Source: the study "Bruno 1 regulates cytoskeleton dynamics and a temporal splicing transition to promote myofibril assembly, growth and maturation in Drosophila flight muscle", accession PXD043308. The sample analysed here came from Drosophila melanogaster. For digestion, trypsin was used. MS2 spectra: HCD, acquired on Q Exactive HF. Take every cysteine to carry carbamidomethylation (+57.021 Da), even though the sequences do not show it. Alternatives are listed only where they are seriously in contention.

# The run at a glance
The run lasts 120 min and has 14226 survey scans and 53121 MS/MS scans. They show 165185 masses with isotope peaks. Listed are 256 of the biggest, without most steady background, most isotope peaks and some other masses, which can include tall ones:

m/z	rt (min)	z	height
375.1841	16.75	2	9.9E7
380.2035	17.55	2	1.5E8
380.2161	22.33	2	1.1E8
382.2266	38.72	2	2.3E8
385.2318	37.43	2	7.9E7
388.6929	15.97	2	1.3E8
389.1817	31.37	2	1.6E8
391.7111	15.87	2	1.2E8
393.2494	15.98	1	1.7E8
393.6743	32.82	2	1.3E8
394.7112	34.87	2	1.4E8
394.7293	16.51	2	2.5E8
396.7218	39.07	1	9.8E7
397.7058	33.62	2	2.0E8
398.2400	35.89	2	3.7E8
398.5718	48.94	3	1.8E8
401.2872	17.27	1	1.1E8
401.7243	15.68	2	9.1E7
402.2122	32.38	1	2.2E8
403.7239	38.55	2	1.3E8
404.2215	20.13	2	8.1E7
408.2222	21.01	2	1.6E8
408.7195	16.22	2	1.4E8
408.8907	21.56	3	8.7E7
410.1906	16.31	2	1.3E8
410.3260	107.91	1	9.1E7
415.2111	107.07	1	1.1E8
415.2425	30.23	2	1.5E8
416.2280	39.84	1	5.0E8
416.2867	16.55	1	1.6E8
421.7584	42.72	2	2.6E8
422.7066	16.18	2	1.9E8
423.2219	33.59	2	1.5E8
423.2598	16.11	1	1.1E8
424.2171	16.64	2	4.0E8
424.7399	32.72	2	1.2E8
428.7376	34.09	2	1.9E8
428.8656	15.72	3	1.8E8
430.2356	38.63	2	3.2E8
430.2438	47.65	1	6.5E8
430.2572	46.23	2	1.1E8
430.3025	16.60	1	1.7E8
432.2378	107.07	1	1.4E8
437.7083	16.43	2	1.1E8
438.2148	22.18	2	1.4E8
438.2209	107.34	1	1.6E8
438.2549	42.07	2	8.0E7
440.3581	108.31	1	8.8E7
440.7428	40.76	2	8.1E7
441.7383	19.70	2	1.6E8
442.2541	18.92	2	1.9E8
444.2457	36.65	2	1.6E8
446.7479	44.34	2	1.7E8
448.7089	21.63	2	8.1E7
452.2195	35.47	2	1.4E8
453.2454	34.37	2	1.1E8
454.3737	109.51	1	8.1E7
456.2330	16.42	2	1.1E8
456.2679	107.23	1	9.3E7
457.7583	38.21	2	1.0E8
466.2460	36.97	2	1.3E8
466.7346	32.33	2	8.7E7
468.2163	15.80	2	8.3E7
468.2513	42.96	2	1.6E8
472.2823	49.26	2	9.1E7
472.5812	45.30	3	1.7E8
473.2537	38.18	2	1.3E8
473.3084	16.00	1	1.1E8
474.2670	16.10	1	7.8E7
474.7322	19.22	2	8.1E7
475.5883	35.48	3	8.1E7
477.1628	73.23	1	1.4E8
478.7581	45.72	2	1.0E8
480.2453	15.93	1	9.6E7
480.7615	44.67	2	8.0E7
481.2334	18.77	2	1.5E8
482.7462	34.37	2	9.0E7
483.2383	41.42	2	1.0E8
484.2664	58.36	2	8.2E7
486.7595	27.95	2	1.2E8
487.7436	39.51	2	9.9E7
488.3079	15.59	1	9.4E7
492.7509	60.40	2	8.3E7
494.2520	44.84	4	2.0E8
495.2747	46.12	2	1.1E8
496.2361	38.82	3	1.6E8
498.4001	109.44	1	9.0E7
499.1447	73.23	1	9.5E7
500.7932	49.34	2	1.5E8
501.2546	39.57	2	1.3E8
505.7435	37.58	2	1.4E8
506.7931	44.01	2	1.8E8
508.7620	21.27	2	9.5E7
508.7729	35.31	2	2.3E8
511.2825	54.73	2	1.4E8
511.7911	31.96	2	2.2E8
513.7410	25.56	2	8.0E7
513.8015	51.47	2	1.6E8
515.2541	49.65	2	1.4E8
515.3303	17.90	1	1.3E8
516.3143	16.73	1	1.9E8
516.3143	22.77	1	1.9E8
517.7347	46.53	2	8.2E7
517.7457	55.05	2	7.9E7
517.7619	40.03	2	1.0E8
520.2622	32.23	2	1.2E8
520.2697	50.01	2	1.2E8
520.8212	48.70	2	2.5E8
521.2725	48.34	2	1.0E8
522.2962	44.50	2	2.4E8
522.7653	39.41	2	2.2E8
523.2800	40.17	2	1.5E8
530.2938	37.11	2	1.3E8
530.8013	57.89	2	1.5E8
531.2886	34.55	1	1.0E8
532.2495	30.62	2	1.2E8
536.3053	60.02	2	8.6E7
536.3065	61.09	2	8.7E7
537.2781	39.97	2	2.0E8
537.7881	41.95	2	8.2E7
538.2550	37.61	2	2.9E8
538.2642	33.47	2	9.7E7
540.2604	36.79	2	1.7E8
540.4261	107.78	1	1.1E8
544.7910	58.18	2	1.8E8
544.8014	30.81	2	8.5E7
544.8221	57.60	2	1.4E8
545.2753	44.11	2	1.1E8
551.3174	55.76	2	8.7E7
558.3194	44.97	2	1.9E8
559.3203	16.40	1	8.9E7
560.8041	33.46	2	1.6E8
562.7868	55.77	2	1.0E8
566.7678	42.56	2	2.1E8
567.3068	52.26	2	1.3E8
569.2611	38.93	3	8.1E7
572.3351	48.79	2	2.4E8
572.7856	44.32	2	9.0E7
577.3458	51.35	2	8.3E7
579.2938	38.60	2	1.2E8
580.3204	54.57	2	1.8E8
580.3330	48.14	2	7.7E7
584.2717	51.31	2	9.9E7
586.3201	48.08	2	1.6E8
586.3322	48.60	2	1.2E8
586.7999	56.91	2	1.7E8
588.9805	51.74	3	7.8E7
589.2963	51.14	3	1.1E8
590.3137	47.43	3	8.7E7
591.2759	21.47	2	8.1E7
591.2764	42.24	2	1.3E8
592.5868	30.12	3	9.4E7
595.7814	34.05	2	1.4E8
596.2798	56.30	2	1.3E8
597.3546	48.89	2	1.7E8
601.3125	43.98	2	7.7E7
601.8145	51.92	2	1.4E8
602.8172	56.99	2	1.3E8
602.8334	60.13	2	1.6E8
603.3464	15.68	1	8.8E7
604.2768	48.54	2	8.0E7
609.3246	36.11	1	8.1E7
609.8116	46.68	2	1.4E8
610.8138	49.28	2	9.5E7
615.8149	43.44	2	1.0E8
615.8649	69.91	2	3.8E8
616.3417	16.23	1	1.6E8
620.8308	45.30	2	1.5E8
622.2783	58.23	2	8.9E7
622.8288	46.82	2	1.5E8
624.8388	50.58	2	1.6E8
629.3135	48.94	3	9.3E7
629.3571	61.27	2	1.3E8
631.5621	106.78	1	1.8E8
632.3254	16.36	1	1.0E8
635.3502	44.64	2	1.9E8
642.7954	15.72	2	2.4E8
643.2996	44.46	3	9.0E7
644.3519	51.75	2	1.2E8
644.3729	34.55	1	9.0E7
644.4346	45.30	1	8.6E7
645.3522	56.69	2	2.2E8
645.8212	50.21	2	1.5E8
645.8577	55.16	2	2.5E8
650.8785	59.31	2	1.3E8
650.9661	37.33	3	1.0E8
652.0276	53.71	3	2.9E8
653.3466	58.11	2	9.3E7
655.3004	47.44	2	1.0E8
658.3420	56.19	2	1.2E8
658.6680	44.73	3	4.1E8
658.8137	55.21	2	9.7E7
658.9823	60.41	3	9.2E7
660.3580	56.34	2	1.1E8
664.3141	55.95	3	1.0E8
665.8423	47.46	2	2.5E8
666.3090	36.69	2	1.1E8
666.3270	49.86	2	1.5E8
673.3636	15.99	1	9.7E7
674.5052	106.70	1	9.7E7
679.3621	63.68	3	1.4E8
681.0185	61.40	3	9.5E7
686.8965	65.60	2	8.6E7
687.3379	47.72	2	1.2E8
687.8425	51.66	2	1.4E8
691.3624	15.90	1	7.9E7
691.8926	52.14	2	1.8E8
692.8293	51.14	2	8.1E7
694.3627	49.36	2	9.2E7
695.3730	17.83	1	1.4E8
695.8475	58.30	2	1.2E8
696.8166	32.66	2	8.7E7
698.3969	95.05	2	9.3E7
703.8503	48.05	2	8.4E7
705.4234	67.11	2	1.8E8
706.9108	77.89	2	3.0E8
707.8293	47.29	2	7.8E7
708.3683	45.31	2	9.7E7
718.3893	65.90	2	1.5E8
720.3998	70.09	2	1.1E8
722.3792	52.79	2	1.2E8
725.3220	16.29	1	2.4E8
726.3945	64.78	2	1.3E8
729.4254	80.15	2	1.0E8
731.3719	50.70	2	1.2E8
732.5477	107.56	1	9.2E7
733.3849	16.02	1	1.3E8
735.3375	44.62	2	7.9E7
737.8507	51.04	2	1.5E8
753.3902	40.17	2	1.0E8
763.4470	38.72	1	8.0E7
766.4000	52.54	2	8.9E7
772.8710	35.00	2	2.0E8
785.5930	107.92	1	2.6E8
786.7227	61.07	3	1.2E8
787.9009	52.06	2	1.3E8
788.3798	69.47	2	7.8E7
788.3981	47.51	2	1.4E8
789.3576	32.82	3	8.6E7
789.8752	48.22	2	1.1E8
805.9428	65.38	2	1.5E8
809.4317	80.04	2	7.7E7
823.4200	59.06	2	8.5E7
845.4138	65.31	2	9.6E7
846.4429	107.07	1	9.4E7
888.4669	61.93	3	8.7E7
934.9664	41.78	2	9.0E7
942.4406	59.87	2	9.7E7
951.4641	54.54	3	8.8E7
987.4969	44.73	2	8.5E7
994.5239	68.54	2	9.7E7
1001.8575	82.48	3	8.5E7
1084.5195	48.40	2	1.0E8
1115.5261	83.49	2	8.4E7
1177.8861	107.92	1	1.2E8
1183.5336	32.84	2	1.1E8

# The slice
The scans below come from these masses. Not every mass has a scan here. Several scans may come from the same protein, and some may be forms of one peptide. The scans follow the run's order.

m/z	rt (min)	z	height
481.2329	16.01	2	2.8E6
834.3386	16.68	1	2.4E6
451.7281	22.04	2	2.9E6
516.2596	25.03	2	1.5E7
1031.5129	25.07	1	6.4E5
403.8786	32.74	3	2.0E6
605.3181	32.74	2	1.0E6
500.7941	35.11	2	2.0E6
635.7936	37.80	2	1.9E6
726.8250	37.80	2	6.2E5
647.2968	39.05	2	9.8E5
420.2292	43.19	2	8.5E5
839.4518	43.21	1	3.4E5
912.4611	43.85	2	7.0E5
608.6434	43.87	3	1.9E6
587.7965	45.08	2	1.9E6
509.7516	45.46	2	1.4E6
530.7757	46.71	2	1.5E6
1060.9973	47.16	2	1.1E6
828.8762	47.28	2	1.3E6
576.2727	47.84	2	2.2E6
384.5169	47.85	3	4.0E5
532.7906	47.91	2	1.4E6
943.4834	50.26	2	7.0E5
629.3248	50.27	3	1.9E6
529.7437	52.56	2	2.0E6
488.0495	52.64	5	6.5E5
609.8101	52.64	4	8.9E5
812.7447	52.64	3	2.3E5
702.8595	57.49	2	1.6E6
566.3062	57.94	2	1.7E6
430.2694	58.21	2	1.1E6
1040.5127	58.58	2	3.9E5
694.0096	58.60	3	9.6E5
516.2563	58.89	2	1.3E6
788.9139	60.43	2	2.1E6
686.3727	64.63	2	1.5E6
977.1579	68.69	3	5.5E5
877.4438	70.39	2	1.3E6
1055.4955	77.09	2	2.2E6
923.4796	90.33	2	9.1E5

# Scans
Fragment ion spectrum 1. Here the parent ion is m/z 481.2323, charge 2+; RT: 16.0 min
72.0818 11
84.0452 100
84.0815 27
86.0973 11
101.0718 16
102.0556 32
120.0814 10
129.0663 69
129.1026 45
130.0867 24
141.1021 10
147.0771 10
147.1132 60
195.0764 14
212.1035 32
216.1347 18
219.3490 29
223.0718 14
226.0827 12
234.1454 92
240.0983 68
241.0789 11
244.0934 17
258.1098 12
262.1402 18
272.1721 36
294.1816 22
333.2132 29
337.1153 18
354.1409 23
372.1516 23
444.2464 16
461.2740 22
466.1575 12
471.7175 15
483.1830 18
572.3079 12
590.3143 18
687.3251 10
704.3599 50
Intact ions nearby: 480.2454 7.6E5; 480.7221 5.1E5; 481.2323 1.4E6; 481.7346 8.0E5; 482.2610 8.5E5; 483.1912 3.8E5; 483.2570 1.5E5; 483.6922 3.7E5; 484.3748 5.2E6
Top candidate: EQNEQVSK (confidence 99%)
Source protein: Tiggrin (Tig, Q9VMD9)
Peaks accounted for: y1 147.1132, y2 234.1454, y3 333.2132, y4 461.2740, y5 590.3143, y6 704.3599, b2 258.1098, b3 372.1516, y1-H2O 129.1026, y1-NH3 130.0867, y2-H2O 216.1347, y4-NH3 444.2464, y5-H2O 572.3079, y6-NH3 687.3251, b2-H2O 240.0983, b2-NH3 241.0789, b3-H2O 354.1409, b4-H2O 483.1830, a1 102.0556, internal NE-H2O 226.0827, internal NE 244.0934, imm(V) 72.0818, imm(E-H2O) 84.0452, imm(K-NH3) 84.0815, imm(Q) 101.0718

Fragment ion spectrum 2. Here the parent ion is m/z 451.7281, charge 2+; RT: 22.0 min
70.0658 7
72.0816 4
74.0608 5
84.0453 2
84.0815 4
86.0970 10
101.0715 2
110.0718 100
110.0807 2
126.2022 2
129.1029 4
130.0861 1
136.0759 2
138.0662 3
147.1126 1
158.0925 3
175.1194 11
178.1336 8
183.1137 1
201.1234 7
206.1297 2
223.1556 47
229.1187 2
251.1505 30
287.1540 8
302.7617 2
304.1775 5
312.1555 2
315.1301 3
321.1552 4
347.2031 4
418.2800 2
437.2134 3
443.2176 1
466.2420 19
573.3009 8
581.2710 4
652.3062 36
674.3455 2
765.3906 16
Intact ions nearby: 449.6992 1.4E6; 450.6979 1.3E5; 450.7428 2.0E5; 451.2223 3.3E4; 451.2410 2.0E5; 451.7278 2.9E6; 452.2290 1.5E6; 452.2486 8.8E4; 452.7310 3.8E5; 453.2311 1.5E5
Top candidate: HLADQYR (confidence 99%)
Source protein: Tiggrin (Tig, Q9VMD9)
Peaks accounted for: y1 175.1194, y3 466.2420, y4 581.2710, y5 652.3062, y6 765.3906, b2 251.1505, b4 437.2134, y1-NH3 158.0925, y2-NH3 321.1552, b3-H2O 304.1775, a2 223.1556, parent-NH3 2+ 443.2176, internal ADQ 315.1301, imm(Q-NH3) 84.0453, imm(L/I) 86.0970, imm(Q) 101.0715, imm(H) 110.0718, imm(Y) 136.0759

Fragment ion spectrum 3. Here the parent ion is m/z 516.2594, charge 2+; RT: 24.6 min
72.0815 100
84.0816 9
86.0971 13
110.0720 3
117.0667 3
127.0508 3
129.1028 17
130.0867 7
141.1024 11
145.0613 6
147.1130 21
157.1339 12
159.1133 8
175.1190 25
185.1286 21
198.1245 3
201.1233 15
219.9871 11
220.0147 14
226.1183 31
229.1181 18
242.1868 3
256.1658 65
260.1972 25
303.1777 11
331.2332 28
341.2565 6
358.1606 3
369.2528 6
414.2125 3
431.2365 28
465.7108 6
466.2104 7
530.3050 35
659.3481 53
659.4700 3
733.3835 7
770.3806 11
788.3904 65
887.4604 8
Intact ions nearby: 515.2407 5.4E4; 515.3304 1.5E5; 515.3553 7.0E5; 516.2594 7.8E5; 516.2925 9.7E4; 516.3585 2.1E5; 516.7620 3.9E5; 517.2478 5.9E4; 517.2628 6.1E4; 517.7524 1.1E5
Top candidate: GSVEEVQQR (confidence 99%)
Source protein: Tiggrin (Tig, Q9VMD9)
Peaks accounted for: y1 175.1190, y2 303.1777, y3 431.2365, y4 530.3050, y5 659.3481, y6 788.3904, y7 887.4604, b2 145.0613, y3-NH3 414.2125, y6-H2O 770.3806, b2-H2O 127.0508, b3-H2O 226.1183, a2 117.0667, internal VE-CO 201.1233, internal VE 229.1181, internal VEE 358.1606, imm(V) 72.0815

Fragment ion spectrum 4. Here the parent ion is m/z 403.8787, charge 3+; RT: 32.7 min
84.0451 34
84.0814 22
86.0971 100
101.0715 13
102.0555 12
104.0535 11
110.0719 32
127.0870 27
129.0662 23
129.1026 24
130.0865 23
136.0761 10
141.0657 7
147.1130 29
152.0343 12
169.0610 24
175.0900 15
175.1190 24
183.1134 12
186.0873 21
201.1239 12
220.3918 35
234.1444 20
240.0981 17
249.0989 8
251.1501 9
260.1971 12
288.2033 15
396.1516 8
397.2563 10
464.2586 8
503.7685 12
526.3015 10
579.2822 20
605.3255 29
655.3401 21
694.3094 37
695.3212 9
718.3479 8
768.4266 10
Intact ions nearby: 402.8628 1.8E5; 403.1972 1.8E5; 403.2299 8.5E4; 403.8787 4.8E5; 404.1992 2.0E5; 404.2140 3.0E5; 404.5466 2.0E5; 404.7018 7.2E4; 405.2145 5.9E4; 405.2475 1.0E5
Top candidate: GQQQLEEHIK (confidence 99%)
Source protein: Tiggrin (Tig, Q9VMD9)
Peaks accounted for: y1 147.1130, y2 260.1971, y3 397.2563, y4 526.3015, y5 655.3401, y6 768.4266, b2 186.0873, y1-H2O 129.1026, y1-NH3 130.0865, y8-H2O 2+ 503.7685, b2-NH3 169.0610, internal EEH 396.1516, imm(E-H2O) 84.0451, imm(K-NH3) 84.0814, imm(L/I) 86.0971, imm(Q) 101.0715, imm(E) 102.0555, imm(H) 110.0719

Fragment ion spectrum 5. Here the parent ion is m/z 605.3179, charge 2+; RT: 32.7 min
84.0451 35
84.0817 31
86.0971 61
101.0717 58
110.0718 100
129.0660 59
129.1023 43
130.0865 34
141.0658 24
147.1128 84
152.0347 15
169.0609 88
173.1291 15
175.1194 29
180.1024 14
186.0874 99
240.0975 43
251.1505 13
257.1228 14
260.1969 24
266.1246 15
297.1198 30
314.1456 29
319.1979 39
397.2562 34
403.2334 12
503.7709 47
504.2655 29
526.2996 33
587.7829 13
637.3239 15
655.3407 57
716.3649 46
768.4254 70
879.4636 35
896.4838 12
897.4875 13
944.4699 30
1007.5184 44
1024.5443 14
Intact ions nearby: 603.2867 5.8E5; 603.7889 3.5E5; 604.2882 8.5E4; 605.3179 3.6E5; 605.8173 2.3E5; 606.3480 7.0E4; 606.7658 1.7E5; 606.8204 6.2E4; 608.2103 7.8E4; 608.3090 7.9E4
The same neutral mass as scan 4, at another charge and at about the same time. Shared peaks include that scan's b2, y1, y2, y3, y4, y5 and y6.
Top candidate: GQQQLEEHIK (confidence 99%)
Source protein: Tiggrin (Tig, Q9VMD9)
Peaks accounted for: y1 147.1128, y2 260.1969, y3 397.2562, y4 526.2996, y5 655.3407, y6 768.4254, y7 896.4838, y8 1024.5443, b2 186.0874, b3 314.1456, y1-H2O 129.1023, y1-NH3 130.0865, y7-NH3 879.4636, y8-NH3 1007.5184, y8-H2O 2+ 503.7709, y8-NH3 2+ 504.2655, b2-NH3 169.0609, b3-NH3 297.1198, internal HI 251.1505, internal QQ 257.1228, imm(E-H2O) 84.0451, imm(K-NH3) 84.0817, imm(L/I) 86.0971, imm(Q) 101.0717, imm(H) 110.0718, y7 M+1 897.4875

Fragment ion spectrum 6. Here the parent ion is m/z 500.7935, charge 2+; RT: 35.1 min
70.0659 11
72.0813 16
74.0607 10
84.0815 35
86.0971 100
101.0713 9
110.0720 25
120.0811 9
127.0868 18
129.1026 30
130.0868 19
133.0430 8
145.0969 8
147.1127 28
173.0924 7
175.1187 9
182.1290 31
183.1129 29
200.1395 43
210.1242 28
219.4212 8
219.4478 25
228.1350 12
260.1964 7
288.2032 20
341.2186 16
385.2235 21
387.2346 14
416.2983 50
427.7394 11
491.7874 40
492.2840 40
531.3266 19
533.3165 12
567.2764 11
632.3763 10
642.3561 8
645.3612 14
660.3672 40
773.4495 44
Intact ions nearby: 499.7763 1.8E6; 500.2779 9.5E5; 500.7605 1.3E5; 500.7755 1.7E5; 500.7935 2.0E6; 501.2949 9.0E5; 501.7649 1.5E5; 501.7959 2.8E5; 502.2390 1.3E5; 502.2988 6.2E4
Top candidate: QVIEDLRK (confidence 99%)
Source protein: Tiggrin (Tig, Q9VMD9)
Peaks accounted for: y1 147.1127, y3 416.2983, y4 531.3266, y5 660.3672, y6 773.4495, y6 2+ 387.2346, b2 228.1350, b3 341.2186, b7 2+ 427.7394, y1-H2O 129.1026, y1-NH3 130.0868, y5-H2O 642.3561, b2-H2O 210.1242, b5-H2O 567.2764, a1 101.0713, a2 200.1395, parent-H2O 2+ 491.7874, parent-NH3 2+ 492.2840, imm(V) 72.0813, imm(K-NH3) 84.0815, imm(L/I) 86.0971

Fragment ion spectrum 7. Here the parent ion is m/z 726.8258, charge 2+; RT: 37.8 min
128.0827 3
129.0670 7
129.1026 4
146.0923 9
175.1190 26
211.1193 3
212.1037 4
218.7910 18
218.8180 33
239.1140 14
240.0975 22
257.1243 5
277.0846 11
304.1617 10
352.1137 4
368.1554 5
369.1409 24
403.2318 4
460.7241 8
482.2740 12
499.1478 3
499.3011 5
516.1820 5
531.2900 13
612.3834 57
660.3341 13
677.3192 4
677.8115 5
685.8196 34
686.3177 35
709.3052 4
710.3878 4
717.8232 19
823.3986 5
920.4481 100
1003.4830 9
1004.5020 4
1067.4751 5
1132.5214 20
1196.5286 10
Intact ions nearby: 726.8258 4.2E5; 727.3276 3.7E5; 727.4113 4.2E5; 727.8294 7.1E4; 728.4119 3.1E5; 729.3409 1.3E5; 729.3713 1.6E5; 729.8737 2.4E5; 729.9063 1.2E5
Top candidate: QQEM[Oxidation]PYEQVER (confidence 99%)
Source protein: Tiggrin (Tig, Q9VMD9)
Peaks accounted for: y1 175.1190, y2 304.1617, y3 403.2318, y4 531.2900, y5 660.3341, y6 823.3986, y7 920.4481, y7 2+ 460.7241, y8 1067.4751, y9 1196.5286, b2 257.1243, y8-CH4SO 1003.4830, y9-CH4SO 1132.5214, b2-H2O 239.1140, b2-NH3 240.0975, b3-H2O 368.1554, b3-NH3 369.1409, b4-NH3 516.1820, parent-H2O 2+ 717.8232, internal EM[Oxidation] 277.0846

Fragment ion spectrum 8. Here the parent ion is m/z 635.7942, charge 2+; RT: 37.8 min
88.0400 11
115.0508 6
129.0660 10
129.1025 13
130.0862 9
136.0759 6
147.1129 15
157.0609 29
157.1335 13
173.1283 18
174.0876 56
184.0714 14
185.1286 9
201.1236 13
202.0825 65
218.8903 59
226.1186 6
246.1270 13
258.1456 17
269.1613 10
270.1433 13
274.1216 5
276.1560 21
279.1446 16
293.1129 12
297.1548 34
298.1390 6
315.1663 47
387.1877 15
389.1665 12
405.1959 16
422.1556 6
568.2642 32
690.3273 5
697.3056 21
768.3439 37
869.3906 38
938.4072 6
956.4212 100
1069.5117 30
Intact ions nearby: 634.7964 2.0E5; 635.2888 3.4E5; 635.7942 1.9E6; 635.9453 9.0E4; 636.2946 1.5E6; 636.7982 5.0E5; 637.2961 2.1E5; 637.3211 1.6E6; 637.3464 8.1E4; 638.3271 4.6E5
Top candidate: NSLSTAEYEEK (confidence 99%)
Source protein: Tiggrin (Tig, Q9VMD9)
Peaks accounted for: y1 147.1129, y2 276.1560, y3 405.1959, y4 568.2642, y5 697.3056, y6 768.3439, y7 869.3906, y8 956.4212, y9 1069.5117, b2 202.0825, b3 315.1663, y1-H2O 129.1025, y1-NH3 130.0862, y2-H2O 258.1456, y3-H2O 387.1877, y8-H2O 938.4072, b2-H2O 184.0714, b3-H2O 297.1548, b3-NH3 298.1390, a2 174.0876, internal SL-CO 173.1283, internal SL 201.1236, internal EY 293.1129, internal STAE 389.1665, internal EYE 422.1556, imm(Y) 136.0759

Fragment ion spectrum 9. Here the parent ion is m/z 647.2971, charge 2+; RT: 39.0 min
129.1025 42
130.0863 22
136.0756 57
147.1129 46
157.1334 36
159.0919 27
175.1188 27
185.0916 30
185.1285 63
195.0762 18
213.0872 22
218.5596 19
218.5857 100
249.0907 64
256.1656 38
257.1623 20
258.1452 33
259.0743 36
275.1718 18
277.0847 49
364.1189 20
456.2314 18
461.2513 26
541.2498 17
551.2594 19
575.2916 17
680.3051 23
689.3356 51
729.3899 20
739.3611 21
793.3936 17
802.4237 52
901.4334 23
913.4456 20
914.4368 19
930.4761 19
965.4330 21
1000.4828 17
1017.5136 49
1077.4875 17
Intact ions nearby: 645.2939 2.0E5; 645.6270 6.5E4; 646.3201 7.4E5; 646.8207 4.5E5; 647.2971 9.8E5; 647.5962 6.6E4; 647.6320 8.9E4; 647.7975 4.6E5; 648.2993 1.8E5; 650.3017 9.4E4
Top candidate: M[Oxidation]ESQLNNWQK (confidence 99%)
Source protein: Tiggrin (Tig, Q9VMD9)
Peaks accounted for: y1 147.1129, y2 275.1718, y3 461.2513, y4 575.2916, y5 689.3356, y6 802.4237, y7 930.4761, y8 1017.5136, b2 277.0847, b3 364.1189, y1-H2O 129.1025, y1-NH3 130.0863, y2-H2O 257.1623, y2-NH3 258.1452, y7-NH3 913.4456, y8-NH3 1000.4828, b2-CH4SO 213.0872, b2-H2O 259.0743, a2 249.0907, imm(W) 159.0919
Probably mixed in: IAAAGDLETM[Oxidation]QR (2+), giving y1 175.1188, b2 185.1285, b3 256.1656, y4 551.2594, y5 680.3051, y6 793.3936, y8 965.4330

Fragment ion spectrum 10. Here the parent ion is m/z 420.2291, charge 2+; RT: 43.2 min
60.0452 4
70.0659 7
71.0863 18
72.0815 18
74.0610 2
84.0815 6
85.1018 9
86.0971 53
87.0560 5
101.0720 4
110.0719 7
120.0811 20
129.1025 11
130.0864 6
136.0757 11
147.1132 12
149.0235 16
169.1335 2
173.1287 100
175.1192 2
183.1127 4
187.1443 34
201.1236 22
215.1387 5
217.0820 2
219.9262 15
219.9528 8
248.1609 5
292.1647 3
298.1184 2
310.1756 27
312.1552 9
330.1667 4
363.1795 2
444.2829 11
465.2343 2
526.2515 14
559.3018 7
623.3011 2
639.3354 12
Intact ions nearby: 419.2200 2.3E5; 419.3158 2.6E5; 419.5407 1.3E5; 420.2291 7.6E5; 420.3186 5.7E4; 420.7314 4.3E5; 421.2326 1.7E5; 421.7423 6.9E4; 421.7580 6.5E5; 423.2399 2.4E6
Top candidate: SLISEYK (confidence 98%)
Source protein: Tiggrin (Tig, Q9VMD9)
Peaks accounted for: y1 147.1132, y2 310.1756, y4 526.2515, y5 639.3354, b2 201.1236, y1-H2O 129.1025, y1-NH3 130.0864, y2-H2O 292.1647, b2-H2O 183.1127, a1 60.0452, a2 173.1287, internal SE 217.0820, internal ISE-H2O 312.1552, internal ISE 330.1667, imm(K-NH3) 84.0815, imm(L/I) 86.0971, imm(Y) 136.0757

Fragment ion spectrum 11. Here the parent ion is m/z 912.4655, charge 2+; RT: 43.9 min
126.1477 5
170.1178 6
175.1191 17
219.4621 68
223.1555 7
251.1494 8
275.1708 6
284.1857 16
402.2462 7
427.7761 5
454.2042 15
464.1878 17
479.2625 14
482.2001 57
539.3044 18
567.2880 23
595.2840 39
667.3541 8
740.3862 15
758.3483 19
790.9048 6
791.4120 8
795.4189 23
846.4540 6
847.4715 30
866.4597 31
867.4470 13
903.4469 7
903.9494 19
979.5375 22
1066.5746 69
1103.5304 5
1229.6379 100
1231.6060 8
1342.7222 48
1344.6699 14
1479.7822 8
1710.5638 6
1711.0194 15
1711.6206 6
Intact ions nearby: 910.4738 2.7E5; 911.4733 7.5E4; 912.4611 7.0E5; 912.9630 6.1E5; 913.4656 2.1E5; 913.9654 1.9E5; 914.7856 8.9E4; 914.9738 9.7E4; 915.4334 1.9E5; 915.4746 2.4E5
Top candidate: DQTHLYSLAQQHQVR (confidence 99%)
Source protein: Tiggrin (Tig, Q9VMD9)
Peaks accounted for: y1 175.1191, y3 402.2462, y4 539.3044, y6 795.4189, y7 866.4597, y8 979.5375, y9 1066.5746, y10 1229.6379, y11 1342.7222, y12 1479.7822, b4 482.2001, b5 595.2840, b6 758.3483, b4-H2O 464.1878, a4 454.2042, a5 567.2880, parent-H2O 2+ 903.4469, parent-NH3 2+ 903.9494, internal HL-CO 223.1555, internal HL 251.1494

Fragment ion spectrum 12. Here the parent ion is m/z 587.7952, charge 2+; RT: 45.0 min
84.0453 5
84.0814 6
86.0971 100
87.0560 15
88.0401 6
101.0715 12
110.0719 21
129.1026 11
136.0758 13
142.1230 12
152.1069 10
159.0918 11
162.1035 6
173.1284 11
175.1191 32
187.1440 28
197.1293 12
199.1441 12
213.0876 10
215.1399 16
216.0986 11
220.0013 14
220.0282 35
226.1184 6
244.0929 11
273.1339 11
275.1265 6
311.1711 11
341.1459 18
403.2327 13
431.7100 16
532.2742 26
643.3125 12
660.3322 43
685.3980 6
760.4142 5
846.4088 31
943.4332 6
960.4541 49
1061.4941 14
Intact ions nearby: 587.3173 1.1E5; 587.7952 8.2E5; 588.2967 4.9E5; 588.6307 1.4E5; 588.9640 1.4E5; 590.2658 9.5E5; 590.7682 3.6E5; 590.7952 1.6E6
Top candidate: LTNWQEVER (confidence 99%)
Source protein: Tiggrin (Tig, Q9VMD9)
Peaks accounted for: y1 175.1191, y3 403.2327, y4 532.2742, y5 660.3322, y6 846.4088, y7 960.4541, y8 1061.4941, b2 215.1399, b5 643.3125, y7-NH3 943.4332, b2-H2O 197.1293, b3-H2O 311.1711, a2 187.1440, internal TN 216.0986, imm(E-H2O) 84.0453, imm(L/I) 86.0971, imm(N) 87.0560, imm(Q) 101.0715, imm(W) 159.0918

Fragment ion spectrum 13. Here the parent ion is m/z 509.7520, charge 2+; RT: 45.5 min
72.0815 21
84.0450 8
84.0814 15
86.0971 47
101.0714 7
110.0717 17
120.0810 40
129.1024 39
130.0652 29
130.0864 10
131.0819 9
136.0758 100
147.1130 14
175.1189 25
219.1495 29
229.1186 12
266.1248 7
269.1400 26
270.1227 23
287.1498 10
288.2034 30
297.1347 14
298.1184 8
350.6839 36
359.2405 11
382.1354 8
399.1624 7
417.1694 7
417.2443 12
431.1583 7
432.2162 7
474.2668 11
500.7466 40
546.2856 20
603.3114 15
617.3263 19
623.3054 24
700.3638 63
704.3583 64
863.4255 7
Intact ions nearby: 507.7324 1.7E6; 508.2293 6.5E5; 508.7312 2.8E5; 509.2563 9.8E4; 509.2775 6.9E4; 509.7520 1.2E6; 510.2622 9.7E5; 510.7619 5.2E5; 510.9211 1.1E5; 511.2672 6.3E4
Top candidate: QWSAEELR (confidence 99%)
Source protein: Tiggrin (Tig, Q9VMD9)
Peaks accounted for: y1 175.1189, y2 288.2034, y3 417.2443, y4 546.2856, y5 617.3263, y6 704.3583, b2-H2O 297.1347, b2-NH3 298.1184, a1 101.0714, a2 287.1498, parent-H2O 2+ 500.7466, imm(E-H2O) 84.0450, imm(L/I) 86.0971

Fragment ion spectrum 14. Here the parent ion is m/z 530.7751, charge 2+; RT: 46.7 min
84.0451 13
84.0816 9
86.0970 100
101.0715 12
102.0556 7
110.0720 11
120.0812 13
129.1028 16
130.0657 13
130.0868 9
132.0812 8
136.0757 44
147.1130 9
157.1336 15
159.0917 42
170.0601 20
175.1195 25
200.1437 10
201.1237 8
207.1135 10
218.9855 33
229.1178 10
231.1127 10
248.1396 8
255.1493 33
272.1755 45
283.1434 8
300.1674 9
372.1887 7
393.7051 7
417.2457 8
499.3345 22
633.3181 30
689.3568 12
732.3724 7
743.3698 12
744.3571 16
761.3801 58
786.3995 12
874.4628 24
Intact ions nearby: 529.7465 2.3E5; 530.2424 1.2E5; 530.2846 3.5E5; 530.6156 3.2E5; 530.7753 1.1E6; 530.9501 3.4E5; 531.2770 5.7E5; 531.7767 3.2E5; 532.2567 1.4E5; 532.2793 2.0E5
Top candidate: WLQSEIER (confidence 99%)
Source protein: Tiggrin (Tig, Q9VMD9)
Peaks accounted for: y1 175.1195, y3 417.2457, y5 633.3181, y6 761.3801, y7 874.4628, b2 300.1674, y6-H2O 743.3698, y6-NH3 744.3571, y6-H2O 2+ 372.1887, a2 272.1755, imm(E-H2O) 84.0451, imm(L/I) 86.0970, imm(Q) 101.0715, imm(E) 102.0556, imm(W) 159.0917

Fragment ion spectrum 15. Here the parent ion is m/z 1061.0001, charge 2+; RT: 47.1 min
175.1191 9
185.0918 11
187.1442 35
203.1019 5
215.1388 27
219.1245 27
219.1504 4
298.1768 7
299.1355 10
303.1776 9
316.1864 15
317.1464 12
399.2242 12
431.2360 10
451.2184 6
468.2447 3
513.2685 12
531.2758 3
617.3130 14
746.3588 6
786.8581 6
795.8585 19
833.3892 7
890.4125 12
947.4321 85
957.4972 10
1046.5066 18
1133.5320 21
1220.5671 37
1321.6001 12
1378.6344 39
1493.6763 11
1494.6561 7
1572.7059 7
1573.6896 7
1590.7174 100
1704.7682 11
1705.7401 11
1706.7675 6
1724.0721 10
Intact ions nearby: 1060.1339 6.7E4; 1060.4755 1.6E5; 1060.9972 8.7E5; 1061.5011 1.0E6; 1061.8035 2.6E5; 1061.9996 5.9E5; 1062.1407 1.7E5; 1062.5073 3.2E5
Top candidate: TITTNPDGTSSVGGSEWQQR (confidence 99%)
Source protein: Tiggrin (Tig, Q9VMD9)
Peaks accounted for: y1 175.1191, y2 303.1776, y3 431.2360, y4 617.3130, y5 746.3588, y6 833.3892, y7 890.4125, y8 947.4321, y9 1046.5066, y10 1133.5320, y11 1220.5671, y13 1378.6344, y15 1590.7174, y15 2+ 795.8585, y16 1704.7682, b2 215.1388, b3 316.1864, b5 531.2758, y15-H2O 1572.7059, y15-NH3 1573.6896, y15-H2O 2+ 786.8581, b3-H2O 298.1768, b4-H2O 399.2242, b5-H2O 513.2685, a2 187.1442, internal TT-H2O 185.0918, internal TT 203.1019, internal TTN-H2O 299.1355, internal TTN 317.1464

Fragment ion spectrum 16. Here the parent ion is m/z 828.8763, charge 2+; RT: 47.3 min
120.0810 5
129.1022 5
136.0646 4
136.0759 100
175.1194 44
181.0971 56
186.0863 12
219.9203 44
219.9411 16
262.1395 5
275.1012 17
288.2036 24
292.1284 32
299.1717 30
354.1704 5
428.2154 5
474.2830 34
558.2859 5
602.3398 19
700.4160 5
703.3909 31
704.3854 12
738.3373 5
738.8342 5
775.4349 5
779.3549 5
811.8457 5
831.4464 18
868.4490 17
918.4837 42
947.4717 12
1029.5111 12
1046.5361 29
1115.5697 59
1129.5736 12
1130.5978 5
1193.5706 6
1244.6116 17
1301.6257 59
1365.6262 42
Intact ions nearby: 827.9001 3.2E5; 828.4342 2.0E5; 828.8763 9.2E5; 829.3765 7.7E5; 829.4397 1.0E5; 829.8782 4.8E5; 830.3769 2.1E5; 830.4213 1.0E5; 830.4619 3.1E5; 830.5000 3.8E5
Top candidate: YQGDM[Oxidation]QSQTQWLR (confidence 99%)
Source protein: Tiggrin (Tig, Q9VMD9)
Peaks accounted for: y1 175.1194, y2 288.2036, y3 474.2830, y4 602.3398, y5 703.3909, y6 831.4464, y7 918.4837, y8 1046.5361, y9 1193.5706, y11 1365.6262, b2 292.1284, y8-NH3 1029.5111, y9-CH4SO 1129.5736, y11-CH4SO 1301.6257, y12-H2O 2+ 738.3373, y12-NH3 2+ 738.8342, b2-NH3 275.1012, internal QG 186.0863, imm(Y) 136.0759
Probably mixed in: LGQLEPAGDAGAAGTISK (2+), giving b3 299.1717, y9 775.4349, y13 1115.5697, y14 1244.6116

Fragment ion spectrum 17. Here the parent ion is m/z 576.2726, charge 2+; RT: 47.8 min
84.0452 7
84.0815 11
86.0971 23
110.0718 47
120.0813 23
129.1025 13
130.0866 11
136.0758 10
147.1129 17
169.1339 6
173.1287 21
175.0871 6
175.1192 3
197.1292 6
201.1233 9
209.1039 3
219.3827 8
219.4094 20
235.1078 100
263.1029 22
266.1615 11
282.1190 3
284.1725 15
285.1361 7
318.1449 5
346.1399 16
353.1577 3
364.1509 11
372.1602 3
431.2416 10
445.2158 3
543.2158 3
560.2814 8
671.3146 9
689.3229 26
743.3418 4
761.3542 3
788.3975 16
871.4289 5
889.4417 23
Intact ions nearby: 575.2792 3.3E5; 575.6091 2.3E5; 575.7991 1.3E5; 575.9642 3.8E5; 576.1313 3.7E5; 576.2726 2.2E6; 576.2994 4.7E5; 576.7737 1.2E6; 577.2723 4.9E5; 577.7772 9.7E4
Top candidate: DFTVEEFHK (confidence 99%)
Source protein: Tiggrin (Tig, Q9VMD9)
Peaks accounted for: y1 147.1129, y2 284.1725, y3 431.2416, y4 560.2814, y5 689.3229, y6 788.3975, y7 889.4417, b2 263.1029, b3 364.1509, y1-H2O 129.1025, y1-NH3 130.0866, y2-H2O 266.1615, y5-H2O 671.3146, y7-H2O 871.4289, b3-H2O 346.1399, a2 235.1078, internal TV-CO 173.1287, internal TV 201.1233, internal FH 285.1361, imm(E-H2O) 84.0452, imm(K-NH3) 84.0815, imm(H) 110.0718, imm(F) 120.0813

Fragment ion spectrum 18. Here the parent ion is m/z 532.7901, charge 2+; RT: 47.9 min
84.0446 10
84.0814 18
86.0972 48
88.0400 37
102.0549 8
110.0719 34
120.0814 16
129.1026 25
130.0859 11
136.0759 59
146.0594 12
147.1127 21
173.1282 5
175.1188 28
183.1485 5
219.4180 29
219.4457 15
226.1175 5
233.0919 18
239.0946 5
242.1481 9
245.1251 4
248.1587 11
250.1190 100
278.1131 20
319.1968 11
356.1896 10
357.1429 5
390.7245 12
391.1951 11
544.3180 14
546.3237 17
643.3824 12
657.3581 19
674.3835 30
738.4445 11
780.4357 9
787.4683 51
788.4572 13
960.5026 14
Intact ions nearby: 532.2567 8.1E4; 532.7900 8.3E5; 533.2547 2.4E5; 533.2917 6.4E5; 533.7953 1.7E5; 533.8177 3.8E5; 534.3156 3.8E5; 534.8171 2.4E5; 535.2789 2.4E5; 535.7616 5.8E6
Top candidate: NYLQNLATK (confidence 99%)
Source protein: Tiggrin (Tig, Q9VMD9)
Peaks accounted for: y1 147.1127, y2 248.1587, y3 319.1968, y5 546.3237, y6 674.3835, y7 787.4683, b2 278.1131, b3 391.1951, y1-H2O 129.1026, y1-NH3 130.0859, y6-NH3 657.3581, a2 250.1190, internal LQ 242.1481, internal LQN 356.1896, imm(Q-NH3) 84.0446, imm(K-NH3) 84.0814, imm(L/I) 86.0972, imm(Y) 136.0759

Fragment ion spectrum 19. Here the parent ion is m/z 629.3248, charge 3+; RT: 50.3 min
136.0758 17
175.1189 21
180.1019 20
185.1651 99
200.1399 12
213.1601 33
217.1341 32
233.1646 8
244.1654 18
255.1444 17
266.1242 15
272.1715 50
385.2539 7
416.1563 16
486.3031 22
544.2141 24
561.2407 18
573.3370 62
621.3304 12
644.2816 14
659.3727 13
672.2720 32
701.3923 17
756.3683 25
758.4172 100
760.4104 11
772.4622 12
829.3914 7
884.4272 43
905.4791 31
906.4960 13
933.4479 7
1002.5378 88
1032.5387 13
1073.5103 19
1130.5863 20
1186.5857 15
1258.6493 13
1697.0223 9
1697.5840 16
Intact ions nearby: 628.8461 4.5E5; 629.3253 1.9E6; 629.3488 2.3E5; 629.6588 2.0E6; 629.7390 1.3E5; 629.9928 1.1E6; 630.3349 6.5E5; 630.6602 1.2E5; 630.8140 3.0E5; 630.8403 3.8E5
Top candidate: LVYDHQQPFGQSTIPR (confidence 99%)
Source protein: Tiggrin (Tig, Q9VMD9)
Peaks accounted for: y1 175.1189, y2 272.1715, y3 385.2539, y4 486.3031, y5 573.3370, y6 701.3923, y7 758.4172, y8 905.4791, y9 1002.5378, y10 1130.5863, y11 1258.6493, b2 213.1601, b6 756.3683, b7 884.4272, y2-NH3 255.1444, a2 185.1651, internal HQ 266.1242, internal YDH 416.1563, internal YDHQ 544.2141, imm(Y) 136.0758

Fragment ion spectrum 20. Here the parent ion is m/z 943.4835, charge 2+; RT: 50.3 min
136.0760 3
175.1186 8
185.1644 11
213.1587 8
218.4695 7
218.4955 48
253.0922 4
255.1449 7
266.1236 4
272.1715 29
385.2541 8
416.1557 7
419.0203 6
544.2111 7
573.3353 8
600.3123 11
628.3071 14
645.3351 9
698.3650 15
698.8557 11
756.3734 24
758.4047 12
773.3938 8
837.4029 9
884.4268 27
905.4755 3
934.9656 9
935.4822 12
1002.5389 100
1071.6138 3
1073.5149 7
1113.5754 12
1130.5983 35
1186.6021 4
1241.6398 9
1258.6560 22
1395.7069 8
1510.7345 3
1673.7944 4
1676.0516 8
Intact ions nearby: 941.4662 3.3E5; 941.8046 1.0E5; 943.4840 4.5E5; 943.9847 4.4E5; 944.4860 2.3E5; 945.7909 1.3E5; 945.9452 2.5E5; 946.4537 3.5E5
Same neutral mass as scan 19, at another charge and at about the same time. Recurring here: scan 19's y2, y3, y5, y7, y8, y9, y10 and y11.
Top candidate: LVYDHQQPFGQSTIPR (confidence 99%)
Source protein: Tiggrin (Tig, Q9VMD9)
Peaks accounted for: y1 175.1186, y2 272.1715, y3 385.2541, y5 573.3353, y7 758.4047, y8 905.4755, y9 1002.5389, y10 1130.5983, y11 1258.6560, y12 1395.7069, y12 2+ 698.3650, y13 1510.7345, y14 1673.7944, y14 2+ 837.4029, b2 213.1587, b5 628.3071, b6 756.3734, b7 884.4268, y2-NH3 255.1449, y10-NH3 1113.5754, y11-NH3 1241.6398, a2 185.1644, a5 600.3123, parent-NH3 2+ 934.9656, internal DH 253.0922, internal HQ 266.1236, internal YDH 416.1557, internal YDHQ 544.2111, imm(Y) 136.0760

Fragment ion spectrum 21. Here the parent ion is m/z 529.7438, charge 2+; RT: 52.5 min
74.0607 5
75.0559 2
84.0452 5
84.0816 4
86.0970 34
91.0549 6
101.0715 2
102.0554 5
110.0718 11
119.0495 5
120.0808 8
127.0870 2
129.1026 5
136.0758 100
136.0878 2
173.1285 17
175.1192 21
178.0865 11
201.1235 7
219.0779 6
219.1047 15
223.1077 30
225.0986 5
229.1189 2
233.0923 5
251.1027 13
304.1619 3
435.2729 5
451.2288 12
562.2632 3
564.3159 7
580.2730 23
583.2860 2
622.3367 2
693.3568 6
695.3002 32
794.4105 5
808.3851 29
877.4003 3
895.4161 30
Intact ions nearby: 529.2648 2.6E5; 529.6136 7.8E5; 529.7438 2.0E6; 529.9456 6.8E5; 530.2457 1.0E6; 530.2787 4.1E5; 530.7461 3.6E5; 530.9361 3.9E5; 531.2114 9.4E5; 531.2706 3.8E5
Top candidate: YSLDEFER (confidence 99%)
Source protein: Tiggrin (Tig, Q9VMD9)
Peaks accounted for: y1 175.1192, y2 304.1619, y3 451.2288, y4 580.2730, y5 695.3002, y6 808.3851, y7 895.4161, b2 251.1027, y4-H2O 562.2632, y7-H2O 877.4003, b2-H2O 233.0923, a2 223.1077, internal SL-CO 173.1285, internal SL 201.1235, internal LD 229.1189, imm(E-H2O) 84.0452, imm(L/I) 86.0970, imm(E) 102.0554, imm(F) 120.0808, imm(Y) 136.0758

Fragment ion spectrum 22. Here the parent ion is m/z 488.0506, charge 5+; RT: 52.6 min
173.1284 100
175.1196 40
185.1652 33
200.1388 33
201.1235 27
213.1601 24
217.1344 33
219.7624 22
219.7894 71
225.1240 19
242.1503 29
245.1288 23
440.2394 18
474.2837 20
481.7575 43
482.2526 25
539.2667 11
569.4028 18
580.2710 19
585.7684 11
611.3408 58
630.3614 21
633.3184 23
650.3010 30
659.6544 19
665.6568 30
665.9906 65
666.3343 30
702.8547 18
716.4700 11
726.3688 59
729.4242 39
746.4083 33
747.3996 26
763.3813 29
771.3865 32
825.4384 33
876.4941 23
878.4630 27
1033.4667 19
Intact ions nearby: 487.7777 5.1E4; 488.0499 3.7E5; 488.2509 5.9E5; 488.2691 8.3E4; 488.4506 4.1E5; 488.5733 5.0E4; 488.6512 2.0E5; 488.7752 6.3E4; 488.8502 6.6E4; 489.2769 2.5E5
Top candidate: LQSLSQTHHVDIDHVDHWLR (confidence 99%)
Source protein: Tiggrin (Tig, Q9VMD9)
Peaks accounted for: y1 175.1196, y3 474.2837, y4 611.3408, y5 726.3688, y6 825.4384, y7 2+ 481.7575, y8 2+ 539.2667, y11 2+ 702.8547, y12 2+ 771.3865, y16 3+ 665.6568, b2 242.1503, b2-NH3 225.1240, y16 3+ M+1 665.9906

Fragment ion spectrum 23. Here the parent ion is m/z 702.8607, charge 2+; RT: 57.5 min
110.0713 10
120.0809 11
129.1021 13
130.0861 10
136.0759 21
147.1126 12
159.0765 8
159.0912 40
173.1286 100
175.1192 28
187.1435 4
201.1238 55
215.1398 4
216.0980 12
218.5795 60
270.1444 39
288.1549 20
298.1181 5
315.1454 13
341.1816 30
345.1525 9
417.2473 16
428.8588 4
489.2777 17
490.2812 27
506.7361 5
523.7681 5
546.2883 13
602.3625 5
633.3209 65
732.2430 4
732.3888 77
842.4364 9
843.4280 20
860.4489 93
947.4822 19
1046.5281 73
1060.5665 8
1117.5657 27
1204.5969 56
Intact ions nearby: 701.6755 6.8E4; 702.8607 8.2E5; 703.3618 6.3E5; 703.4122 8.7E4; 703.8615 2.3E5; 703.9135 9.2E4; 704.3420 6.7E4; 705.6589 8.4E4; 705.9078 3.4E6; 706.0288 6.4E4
Top candidate: SLSAWQVSELER (confidence 99%)
Source protein: Tiggrin (Tig, Q9VMD9)
Peaks accounted for: y1 175.1192, y3 417.2473, y4 546.2883, y5 633.3209, y6 732.3888, y7 860.4489, y8 1046.5281, y8 2+ 523.7681, y9 1117.5657, y10 1204.5969, b2 201.1238, b3 288.1549, y7-H2O 842.4364, y7-NH3 843.4280, b3-H2O 270.1444, b4-H2O 341.1816, a2 173.1286, internal SA 159.0765, internal WQ 315.1454, imm(W) 159.0912

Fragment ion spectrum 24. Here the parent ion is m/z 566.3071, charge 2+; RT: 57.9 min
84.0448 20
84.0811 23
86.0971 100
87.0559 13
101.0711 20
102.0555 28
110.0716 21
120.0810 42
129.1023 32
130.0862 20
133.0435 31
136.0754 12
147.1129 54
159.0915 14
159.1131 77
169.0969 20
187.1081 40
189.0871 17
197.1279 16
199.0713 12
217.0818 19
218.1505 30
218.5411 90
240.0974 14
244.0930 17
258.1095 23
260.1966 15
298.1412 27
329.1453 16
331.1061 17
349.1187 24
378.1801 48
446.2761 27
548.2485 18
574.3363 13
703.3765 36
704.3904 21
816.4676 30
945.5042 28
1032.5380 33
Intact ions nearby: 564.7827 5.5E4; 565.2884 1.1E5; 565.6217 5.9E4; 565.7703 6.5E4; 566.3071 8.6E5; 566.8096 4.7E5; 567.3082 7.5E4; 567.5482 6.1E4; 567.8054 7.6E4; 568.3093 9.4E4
Top candidate: VSEIEQWIK (confidence 99%)
Source protein: Tiggrin (Tig, Q9VMD9)
Peaks accounted for: y1 147.1129, y2 260.1966, y3 446.2761, y4 574.3363, y5 703.3765, y6 816.4676, y7 945.5042, y8 1032.5380, b2 187.1081, y1-H2O 129.1023, y1-NH3 130.0862, b2-H2O 169.0969, b3-H2O 298.1412, a2 159.1131, internal SE-CO 189.0871, internal SE-H2O 199.0713, internal SE 217.0818, internal EQ-H2O 240.0974, internal EQ 258.1095, imm(E-H2O) 84.0448, imm(K-NH3) 84.0811, imm(L/I) 86.0971, imm(Q) 101.0711, imm(E) 102.0555, imm(W) 159.0915

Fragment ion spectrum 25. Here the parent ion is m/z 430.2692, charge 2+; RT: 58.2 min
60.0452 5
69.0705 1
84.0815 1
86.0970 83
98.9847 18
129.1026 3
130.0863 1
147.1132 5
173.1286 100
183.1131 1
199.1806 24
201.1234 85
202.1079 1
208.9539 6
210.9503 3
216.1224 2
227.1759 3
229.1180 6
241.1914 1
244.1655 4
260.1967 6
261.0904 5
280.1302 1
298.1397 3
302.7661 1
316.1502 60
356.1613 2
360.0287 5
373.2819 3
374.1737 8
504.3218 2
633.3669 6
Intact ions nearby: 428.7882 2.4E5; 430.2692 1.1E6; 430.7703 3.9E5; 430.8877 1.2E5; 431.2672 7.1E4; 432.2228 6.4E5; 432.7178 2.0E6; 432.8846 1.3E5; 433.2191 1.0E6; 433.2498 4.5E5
Top candidate: LIEMLLK (confidence 99%)
Source protein: Tiggrin (Tig, Q9VMD9)
Peaks accounted for: y1 147.1132, y2 260.1967, y3 373.2819, y4 504.3218, y5 633.3669, b2 227.1759, y1-H2O 129.1026, y1-NH3 130.0863, a2 199.1806, internal IEM 374.1737, imm(K-NH3) 84.0815, imm(L/I) 86.0970

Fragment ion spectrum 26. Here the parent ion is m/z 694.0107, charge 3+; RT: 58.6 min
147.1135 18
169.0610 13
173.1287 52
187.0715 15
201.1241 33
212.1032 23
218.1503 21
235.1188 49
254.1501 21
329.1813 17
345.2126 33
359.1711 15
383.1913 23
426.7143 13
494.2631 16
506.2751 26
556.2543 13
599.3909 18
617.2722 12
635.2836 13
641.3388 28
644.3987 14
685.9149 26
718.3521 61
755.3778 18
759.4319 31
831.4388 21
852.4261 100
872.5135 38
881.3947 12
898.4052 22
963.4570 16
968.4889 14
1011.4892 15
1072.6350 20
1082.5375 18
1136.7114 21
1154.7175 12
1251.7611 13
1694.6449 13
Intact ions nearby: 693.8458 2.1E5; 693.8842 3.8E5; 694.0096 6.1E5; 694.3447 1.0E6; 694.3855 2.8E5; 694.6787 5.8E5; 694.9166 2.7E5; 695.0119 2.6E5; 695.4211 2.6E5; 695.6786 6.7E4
Top candidate: EGITNYHTIAQPNFFEAK (confidence 90%)
Source protein: Tiggrin (Tig, Q9VMD9)
Peaks accounted for: y1 147.1135, y2 218.1503, y4 494.2631, y5 641.3388, y6 755.3778, y7 852.4261, y7 2+ 426.7143, b2 187.0715, y2-NH3 201.1241, y3-H2O 329.1813, y8-NH3 963.4570, b2-H2O 169.0610, b4-H2O 383.1913, b8-H2O 898.4052, b9-H2O 1011.4892, b10-H2O 1082.5375, internal PN 212.1032, internal PNF 359.1711, internal PNFFE 635.2836

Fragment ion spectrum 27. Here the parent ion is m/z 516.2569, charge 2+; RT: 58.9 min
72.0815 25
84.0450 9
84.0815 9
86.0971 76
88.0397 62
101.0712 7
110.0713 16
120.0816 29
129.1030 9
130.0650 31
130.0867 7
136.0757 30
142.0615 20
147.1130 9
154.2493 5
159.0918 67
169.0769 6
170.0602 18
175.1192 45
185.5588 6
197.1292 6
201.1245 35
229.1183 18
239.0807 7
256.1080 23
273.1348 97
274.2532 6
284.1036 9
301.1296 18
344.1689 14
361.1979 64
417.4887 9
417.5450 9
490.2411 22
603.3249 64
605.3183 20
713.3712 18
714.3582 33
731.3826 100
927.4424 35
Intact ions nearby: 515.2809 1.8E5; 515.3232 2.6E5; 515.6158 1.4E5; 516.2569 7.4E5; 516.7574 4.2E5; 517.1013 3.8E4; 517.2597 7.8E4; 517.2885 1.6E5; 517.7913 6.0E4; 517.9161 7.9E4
Top candidate: NWQLEWR (confidence 99%)
Source protein: Tiggrin (Tig, Q9VMD9)
Peaks accounted for: y1 175.1192, y2 361.1979, y3 490.2411, y4 603.3249, y5 731.3826, b2 301.1296, y2-NH3 344.1689, y5-H2O 713.3712, y5-NH3 714.3582, b2-NH3 284.1036, a2 273.1348, imm(E-H2O) 84.0450, imm(L/I) 86.0971, imm(Q) 101.0712, imm(W) 159.0918

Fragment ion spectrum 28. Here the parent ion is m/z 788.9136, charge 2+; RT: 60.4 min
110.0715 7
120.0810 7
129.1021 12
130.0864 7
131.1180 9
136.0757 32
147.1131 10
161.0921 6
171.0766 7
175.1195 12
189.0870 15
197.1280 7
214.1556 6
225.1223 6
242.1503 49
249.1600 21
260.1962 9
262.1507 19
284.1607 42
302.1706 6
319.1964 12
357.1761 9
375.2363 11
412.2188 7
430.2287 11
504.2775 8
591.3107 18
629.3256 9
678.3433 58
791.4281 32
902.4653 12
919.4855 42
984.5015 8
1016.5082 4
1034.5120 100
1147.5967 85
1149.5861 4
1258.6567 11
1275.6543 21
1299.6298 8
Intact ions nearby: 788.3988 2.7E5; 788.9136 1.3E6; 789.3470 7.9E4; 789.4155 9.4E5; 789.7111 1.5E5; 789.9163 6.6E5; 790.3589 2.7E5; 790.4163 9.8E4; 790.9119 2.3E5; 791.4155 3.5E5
Top candidate: STLQLDQLSSEISR (confidence 99%)
Source protein: Tiggrin (Tig, Q9VMD9)
Peaks accounted for: y1 175.1195, y2 262.1507, y3 375.2363, y4 504.2775, y5 591.3107, y6 678.3433, y7 791.4281, y8 919.4855, y9 1034.5120, y10 1147.5967, y11 1275.6543, b2 189.0870, b3 302.1706, b4 430.2287, y8-NH3 902.4653, y9-H2O 1016.5082, y11-H2O 2+ 629.3256, b2-H2O 171.0766, b3-H2O 284.1607, b4-H2O 412.2188, a2 161.0921, internal LQ-CO 214.1556, internal LQ 242.1503, internal QLD 357.1761

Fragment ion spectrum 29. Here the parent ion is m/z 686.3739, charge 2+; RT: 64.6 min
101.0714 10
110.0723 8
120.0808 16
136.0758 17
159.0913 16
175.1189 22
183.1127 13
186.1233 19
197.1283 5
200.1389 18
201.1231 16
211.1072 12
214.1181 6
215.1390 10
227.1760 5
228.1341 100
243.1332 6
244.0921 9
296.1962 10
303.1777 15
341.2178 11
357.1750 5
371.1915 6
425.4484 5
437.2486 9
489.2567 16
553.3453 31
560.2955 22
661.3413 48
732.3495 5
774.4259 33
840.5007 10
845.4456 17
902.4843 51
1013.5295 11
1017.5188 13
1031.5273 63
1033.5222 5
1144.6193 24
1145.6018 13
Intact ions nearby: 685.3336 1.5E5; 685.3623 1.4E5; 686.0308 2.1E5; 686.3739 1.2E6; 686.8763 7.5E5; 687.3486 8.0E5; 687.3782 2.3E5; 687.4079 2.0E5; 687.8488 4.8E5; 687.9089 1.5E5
Top candidate: LNIEQLTAWQR (confidence 99%)
Source protein: Tiggrin (Tig, Q9VMD9)
Peaks accounted for: y1 175.1189, y2 303.1777, y3 489.2567, y4 560.2955, y5 661.3413, y6 774.4259, y7 902.4843, y8 1031.5273, y9 1144.6193, b2 228.1341, b3 341.2178, b2-NH3 211.1072, a2 200.1389, internal LT-H2O 197.1283, internal LT 215.1390, internal IE 243.1332, internal NIE 357.1750, internal IEQ 371.1915, imm(Q) 101.0714, imm(W) 159.0913

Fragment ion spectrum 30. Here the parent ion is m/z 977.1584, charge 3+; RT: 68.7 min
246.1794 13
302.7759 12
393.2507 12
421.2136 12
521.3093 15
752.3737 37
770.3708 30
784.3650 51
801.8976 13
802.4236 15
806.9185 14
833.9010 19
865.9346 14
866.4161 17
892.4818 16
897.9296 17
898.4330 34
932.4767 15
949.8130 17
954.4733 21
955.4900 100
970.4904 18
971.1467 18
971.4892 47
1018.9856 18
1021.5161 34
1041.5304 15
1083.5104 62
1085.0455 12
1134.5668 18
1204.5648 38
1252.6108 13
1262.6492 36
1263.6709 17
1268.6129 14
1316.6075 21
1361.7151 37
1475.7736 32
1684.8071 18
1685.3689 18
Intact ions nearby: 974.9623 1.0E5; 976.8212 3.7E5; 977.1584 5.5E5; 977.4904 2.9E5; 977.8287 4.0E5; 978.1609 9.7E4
Top candidate: DREQLQSLAM[Oxidation]QHNVQIEEIEQFVK isolated at M+1 (confidence 99%)
Source protein: Tiggrin (Tig, Q9VMD9)
Peaks accounted for: y2 246.1794, y3 393.2507, y4 521.3093, y7 892.4818, y8 1021.5161, y10 1262.6492, y11 1361.7151, y12 1475.7736, y13 2+ 806.9185, b6 770.3708, b8 970.4904, b9 1041.5304, b11 1316.6075, b13 2+ 784.3650, b14 2+ 833.9010, b15 2+ 897.9296, b16 2+ 954.4733, b17 2+ 1018.9856, b18 2+ 1083.5104, b20 2+ 1204.5648, b21 2+ 1268.6129, y16-NH3 2+ 971.4892, b6-H2O 752.3737, parent-CH4SO 3+ 955.4900, parent-NH3 3+ 971.1467, b15 2+ M+1 898.4330

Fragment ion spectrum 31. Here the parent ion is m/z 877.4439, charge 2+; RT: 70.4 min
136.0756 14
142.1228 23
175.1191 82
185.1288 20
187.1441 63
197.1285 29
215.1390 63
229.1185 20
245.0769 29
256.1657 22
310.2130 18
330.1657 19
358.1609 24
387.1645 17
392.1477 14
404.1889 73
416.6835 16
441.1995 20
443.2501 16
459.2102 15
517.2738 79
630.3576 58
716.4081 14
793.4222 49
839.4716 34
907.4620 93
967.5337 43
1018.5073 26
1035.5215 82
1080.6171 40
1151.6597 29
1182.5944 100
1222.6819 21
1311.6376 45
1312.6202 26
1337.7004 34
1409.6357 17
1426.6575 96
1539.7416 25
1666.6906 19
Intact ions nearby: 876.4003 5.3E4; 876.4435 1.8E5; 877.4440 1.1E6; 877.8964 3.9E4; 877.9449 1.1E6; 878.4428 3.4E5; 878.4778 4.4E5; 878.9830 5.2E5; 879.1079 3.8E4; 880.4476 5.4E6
Top candidate: LTIDEFQNYIINDR (confidence 99%)
Source protein: Tiggrin (Tig, Q9VMD9)
Peaks accounted for: y1 175.1191, y3 404.1889, y4 517.2738, y5 630.3576, y6 793.4222, y7 907.4620, y8 1035.5215, y9 1182.5944, y10 1311.6376, y11 1426.6575, y12 1539.7416, b2 215.1390, b4 443.2501, y3-NH3 387.1645, y11-NH3 1409.6357, b2-H2O 197.1285, b3-H2O 310.2130, a2 187.1441, internal ID 229.1185, internal DE 245.0769, internal TID 330.1657, internal IDE 358.1609, internal DEF 392.1477, internal TIDE 459.2102, imm(Y) 136.0756

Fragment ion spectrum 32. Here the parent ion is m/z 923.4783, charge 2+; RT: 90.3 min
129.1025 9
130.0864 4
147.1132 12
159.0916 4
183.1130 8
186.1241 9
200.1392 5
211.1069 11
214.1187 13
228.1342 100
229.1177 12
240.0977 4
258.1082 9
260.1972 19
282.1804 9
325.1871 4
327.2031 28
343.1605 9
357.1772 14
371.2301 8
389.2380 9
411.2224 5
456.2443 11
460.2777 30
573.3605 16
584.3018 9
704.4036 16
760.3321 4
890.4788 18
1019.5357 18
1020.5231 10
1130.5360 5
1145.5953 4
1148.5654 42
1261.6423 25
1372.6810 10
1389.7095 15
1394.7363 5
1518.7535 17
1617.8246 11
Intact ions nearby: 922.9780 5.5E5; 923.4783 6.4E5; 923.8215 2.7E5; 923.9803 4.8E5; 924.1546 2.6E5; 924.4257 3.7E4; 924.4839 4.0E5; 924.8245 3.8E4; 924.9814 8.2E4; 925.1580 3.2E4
Top candidate: INVEQIEEWMIAELK isolated at M+1 (confidence 99%)
Source protein: Tiggrin (Tig, Q9VMD9)
Peaks accounted for: y1 147.1132, y2 260.1972, y3 389.2380, y4 460.2777, y5 573.3605, y6 704.4036, y7 890.4788, y8 1019.5357, y9 1148.5654, y10 1261.6423, y11 1389.7095, y12 1518.7535, y13 1617.8246, b2 228.1342, b3 327.2031, b4 456.2443, b5 584.3018, y1-H2O 129.1025, y1-NH3 130.0864, y3-H2O 371.2301, y11-NH3 1372.6810, b2-NH3 211.1069, a2 200.1392, internal NV-CO 186.1241, internal NV 214.1187, internal VE 229.1177, internal EQ-H2O 240.0977, internal EQ 258.1082, internal NVE 343.1605, internal VEQ 357.1772, imm(W) 159.0916

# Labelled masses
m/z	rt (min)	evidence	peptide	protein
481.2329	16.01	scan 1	EQNEQVSK	Tig
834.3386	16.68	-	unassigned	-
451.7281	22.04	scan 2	HLADQYR	Tig
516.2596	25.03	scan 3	GSVEEVQQR	Tig
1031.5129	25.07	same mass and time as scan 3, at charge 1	GSVEEVQQR	Tig
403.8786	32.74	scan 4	GQQQLEEHIK	Tig
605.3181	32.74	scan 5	GQQQLEEHIK	Tig
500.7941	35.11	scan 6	QVIEDLRK	Tig
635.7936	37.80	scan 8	NSLSTAEYEEK	Tig
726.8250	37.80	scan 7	QQEM[Oxidation]PYEQVER	Tig
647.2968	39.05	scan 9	M[Oxidation]ESQLNNWQK	Tig
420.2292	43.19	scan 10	SLISEYK	Tig
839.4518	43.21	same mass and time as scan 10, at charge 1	SLISEYK	Tig
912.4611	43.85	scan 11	DQTHLYSLAQQHQVR	Tig
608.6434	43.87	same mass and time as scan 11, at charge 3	DQTHLYSLAQQHQVR	Tig
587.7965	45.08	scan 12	LTNWQEVER	Tig
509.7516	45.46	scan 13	QWSAEELR	Tig
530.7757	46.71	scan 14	WLQSEIER	Tig
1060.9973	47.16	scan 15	TITTNPDGTSSVGGSEWQQR	Tig
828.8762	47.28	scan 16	YQGDM[Oxidation]QSQTQWLR	Tig
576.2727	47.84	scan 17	DFTVEEFHK	Tig
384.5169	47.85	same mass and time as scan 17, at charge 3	DFTVEEFHK	Tig
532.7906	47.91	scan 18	NYLQNLATK	Tig
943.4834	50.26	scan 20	LVYDHQQPFGQSTIPR	Tig
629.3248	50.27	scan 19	LVYDHQQPFGQSTIPR	Tig
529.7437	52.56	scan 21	YSLDEFER	Tig
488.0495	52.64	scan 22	LQSLSQTHHVDIDHVDHWLR	Tig
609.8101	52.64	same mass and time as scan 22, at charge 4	LQSLSQTHHVDIDHVDHWLR	Tig
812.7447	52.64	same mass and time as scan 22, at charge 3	LQSLSQTHHVDIDHVDHWLR	Tig
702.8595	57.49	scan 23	SLSAWQVSELER	Tig
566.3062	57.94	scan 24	VSEIEQWIK	Tig
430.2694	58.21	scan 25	LIEMLLK	Tig
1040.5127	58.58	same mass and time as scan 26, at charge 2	EGITNYHTIAQPNFFEAK	Tig
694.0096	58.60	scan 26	EGITNYHTIAQPNFFEAK	Tig
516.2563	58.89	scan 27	NWQLEWR	Tig
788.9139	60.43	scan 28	STLQLDQLSSEISR	Tig
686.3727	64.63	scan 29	LNIEQLTAWQR	Tig
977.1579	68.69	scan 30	DREQLQSLAM[Oxidation]QHNVQIEEIEQFVK isolated at M+1	Tig
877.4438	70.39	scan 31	LTIDEFQNYIINDR	Tig
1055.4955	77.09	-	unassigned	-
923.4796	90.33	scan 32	INVEQIEEWMIAELK isolated at M+1	Tig

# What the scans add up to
- Scans 1, 2, 3, 4, 5, 6, 7, 8, 9, 10, 11, 12, 13, 14, 15, 16, 17, 18, 19, 20, 21, 22, 23, 24, 25, 26, 27, 28, 29, 30, 31 and 32: 30 peptides of Tiggrin (Tig, Q9VMD9). These scans cover residues 93-106, 114-131, 282-301, 307-322, 529-541, 553-560, 581-589, 595-603, 626-635, 654-667, 800-807, 827-835, 849-858, 885-899, 927-933, 944-952, 957-980, 998-1006, 1090-1097, 1124-1131, 1138-1148, 1200-1207, 1229-1246, 1256-1277, 1289-1300, 1374-1380, 1382-1392 and 1401-1420 of its 2188 residues.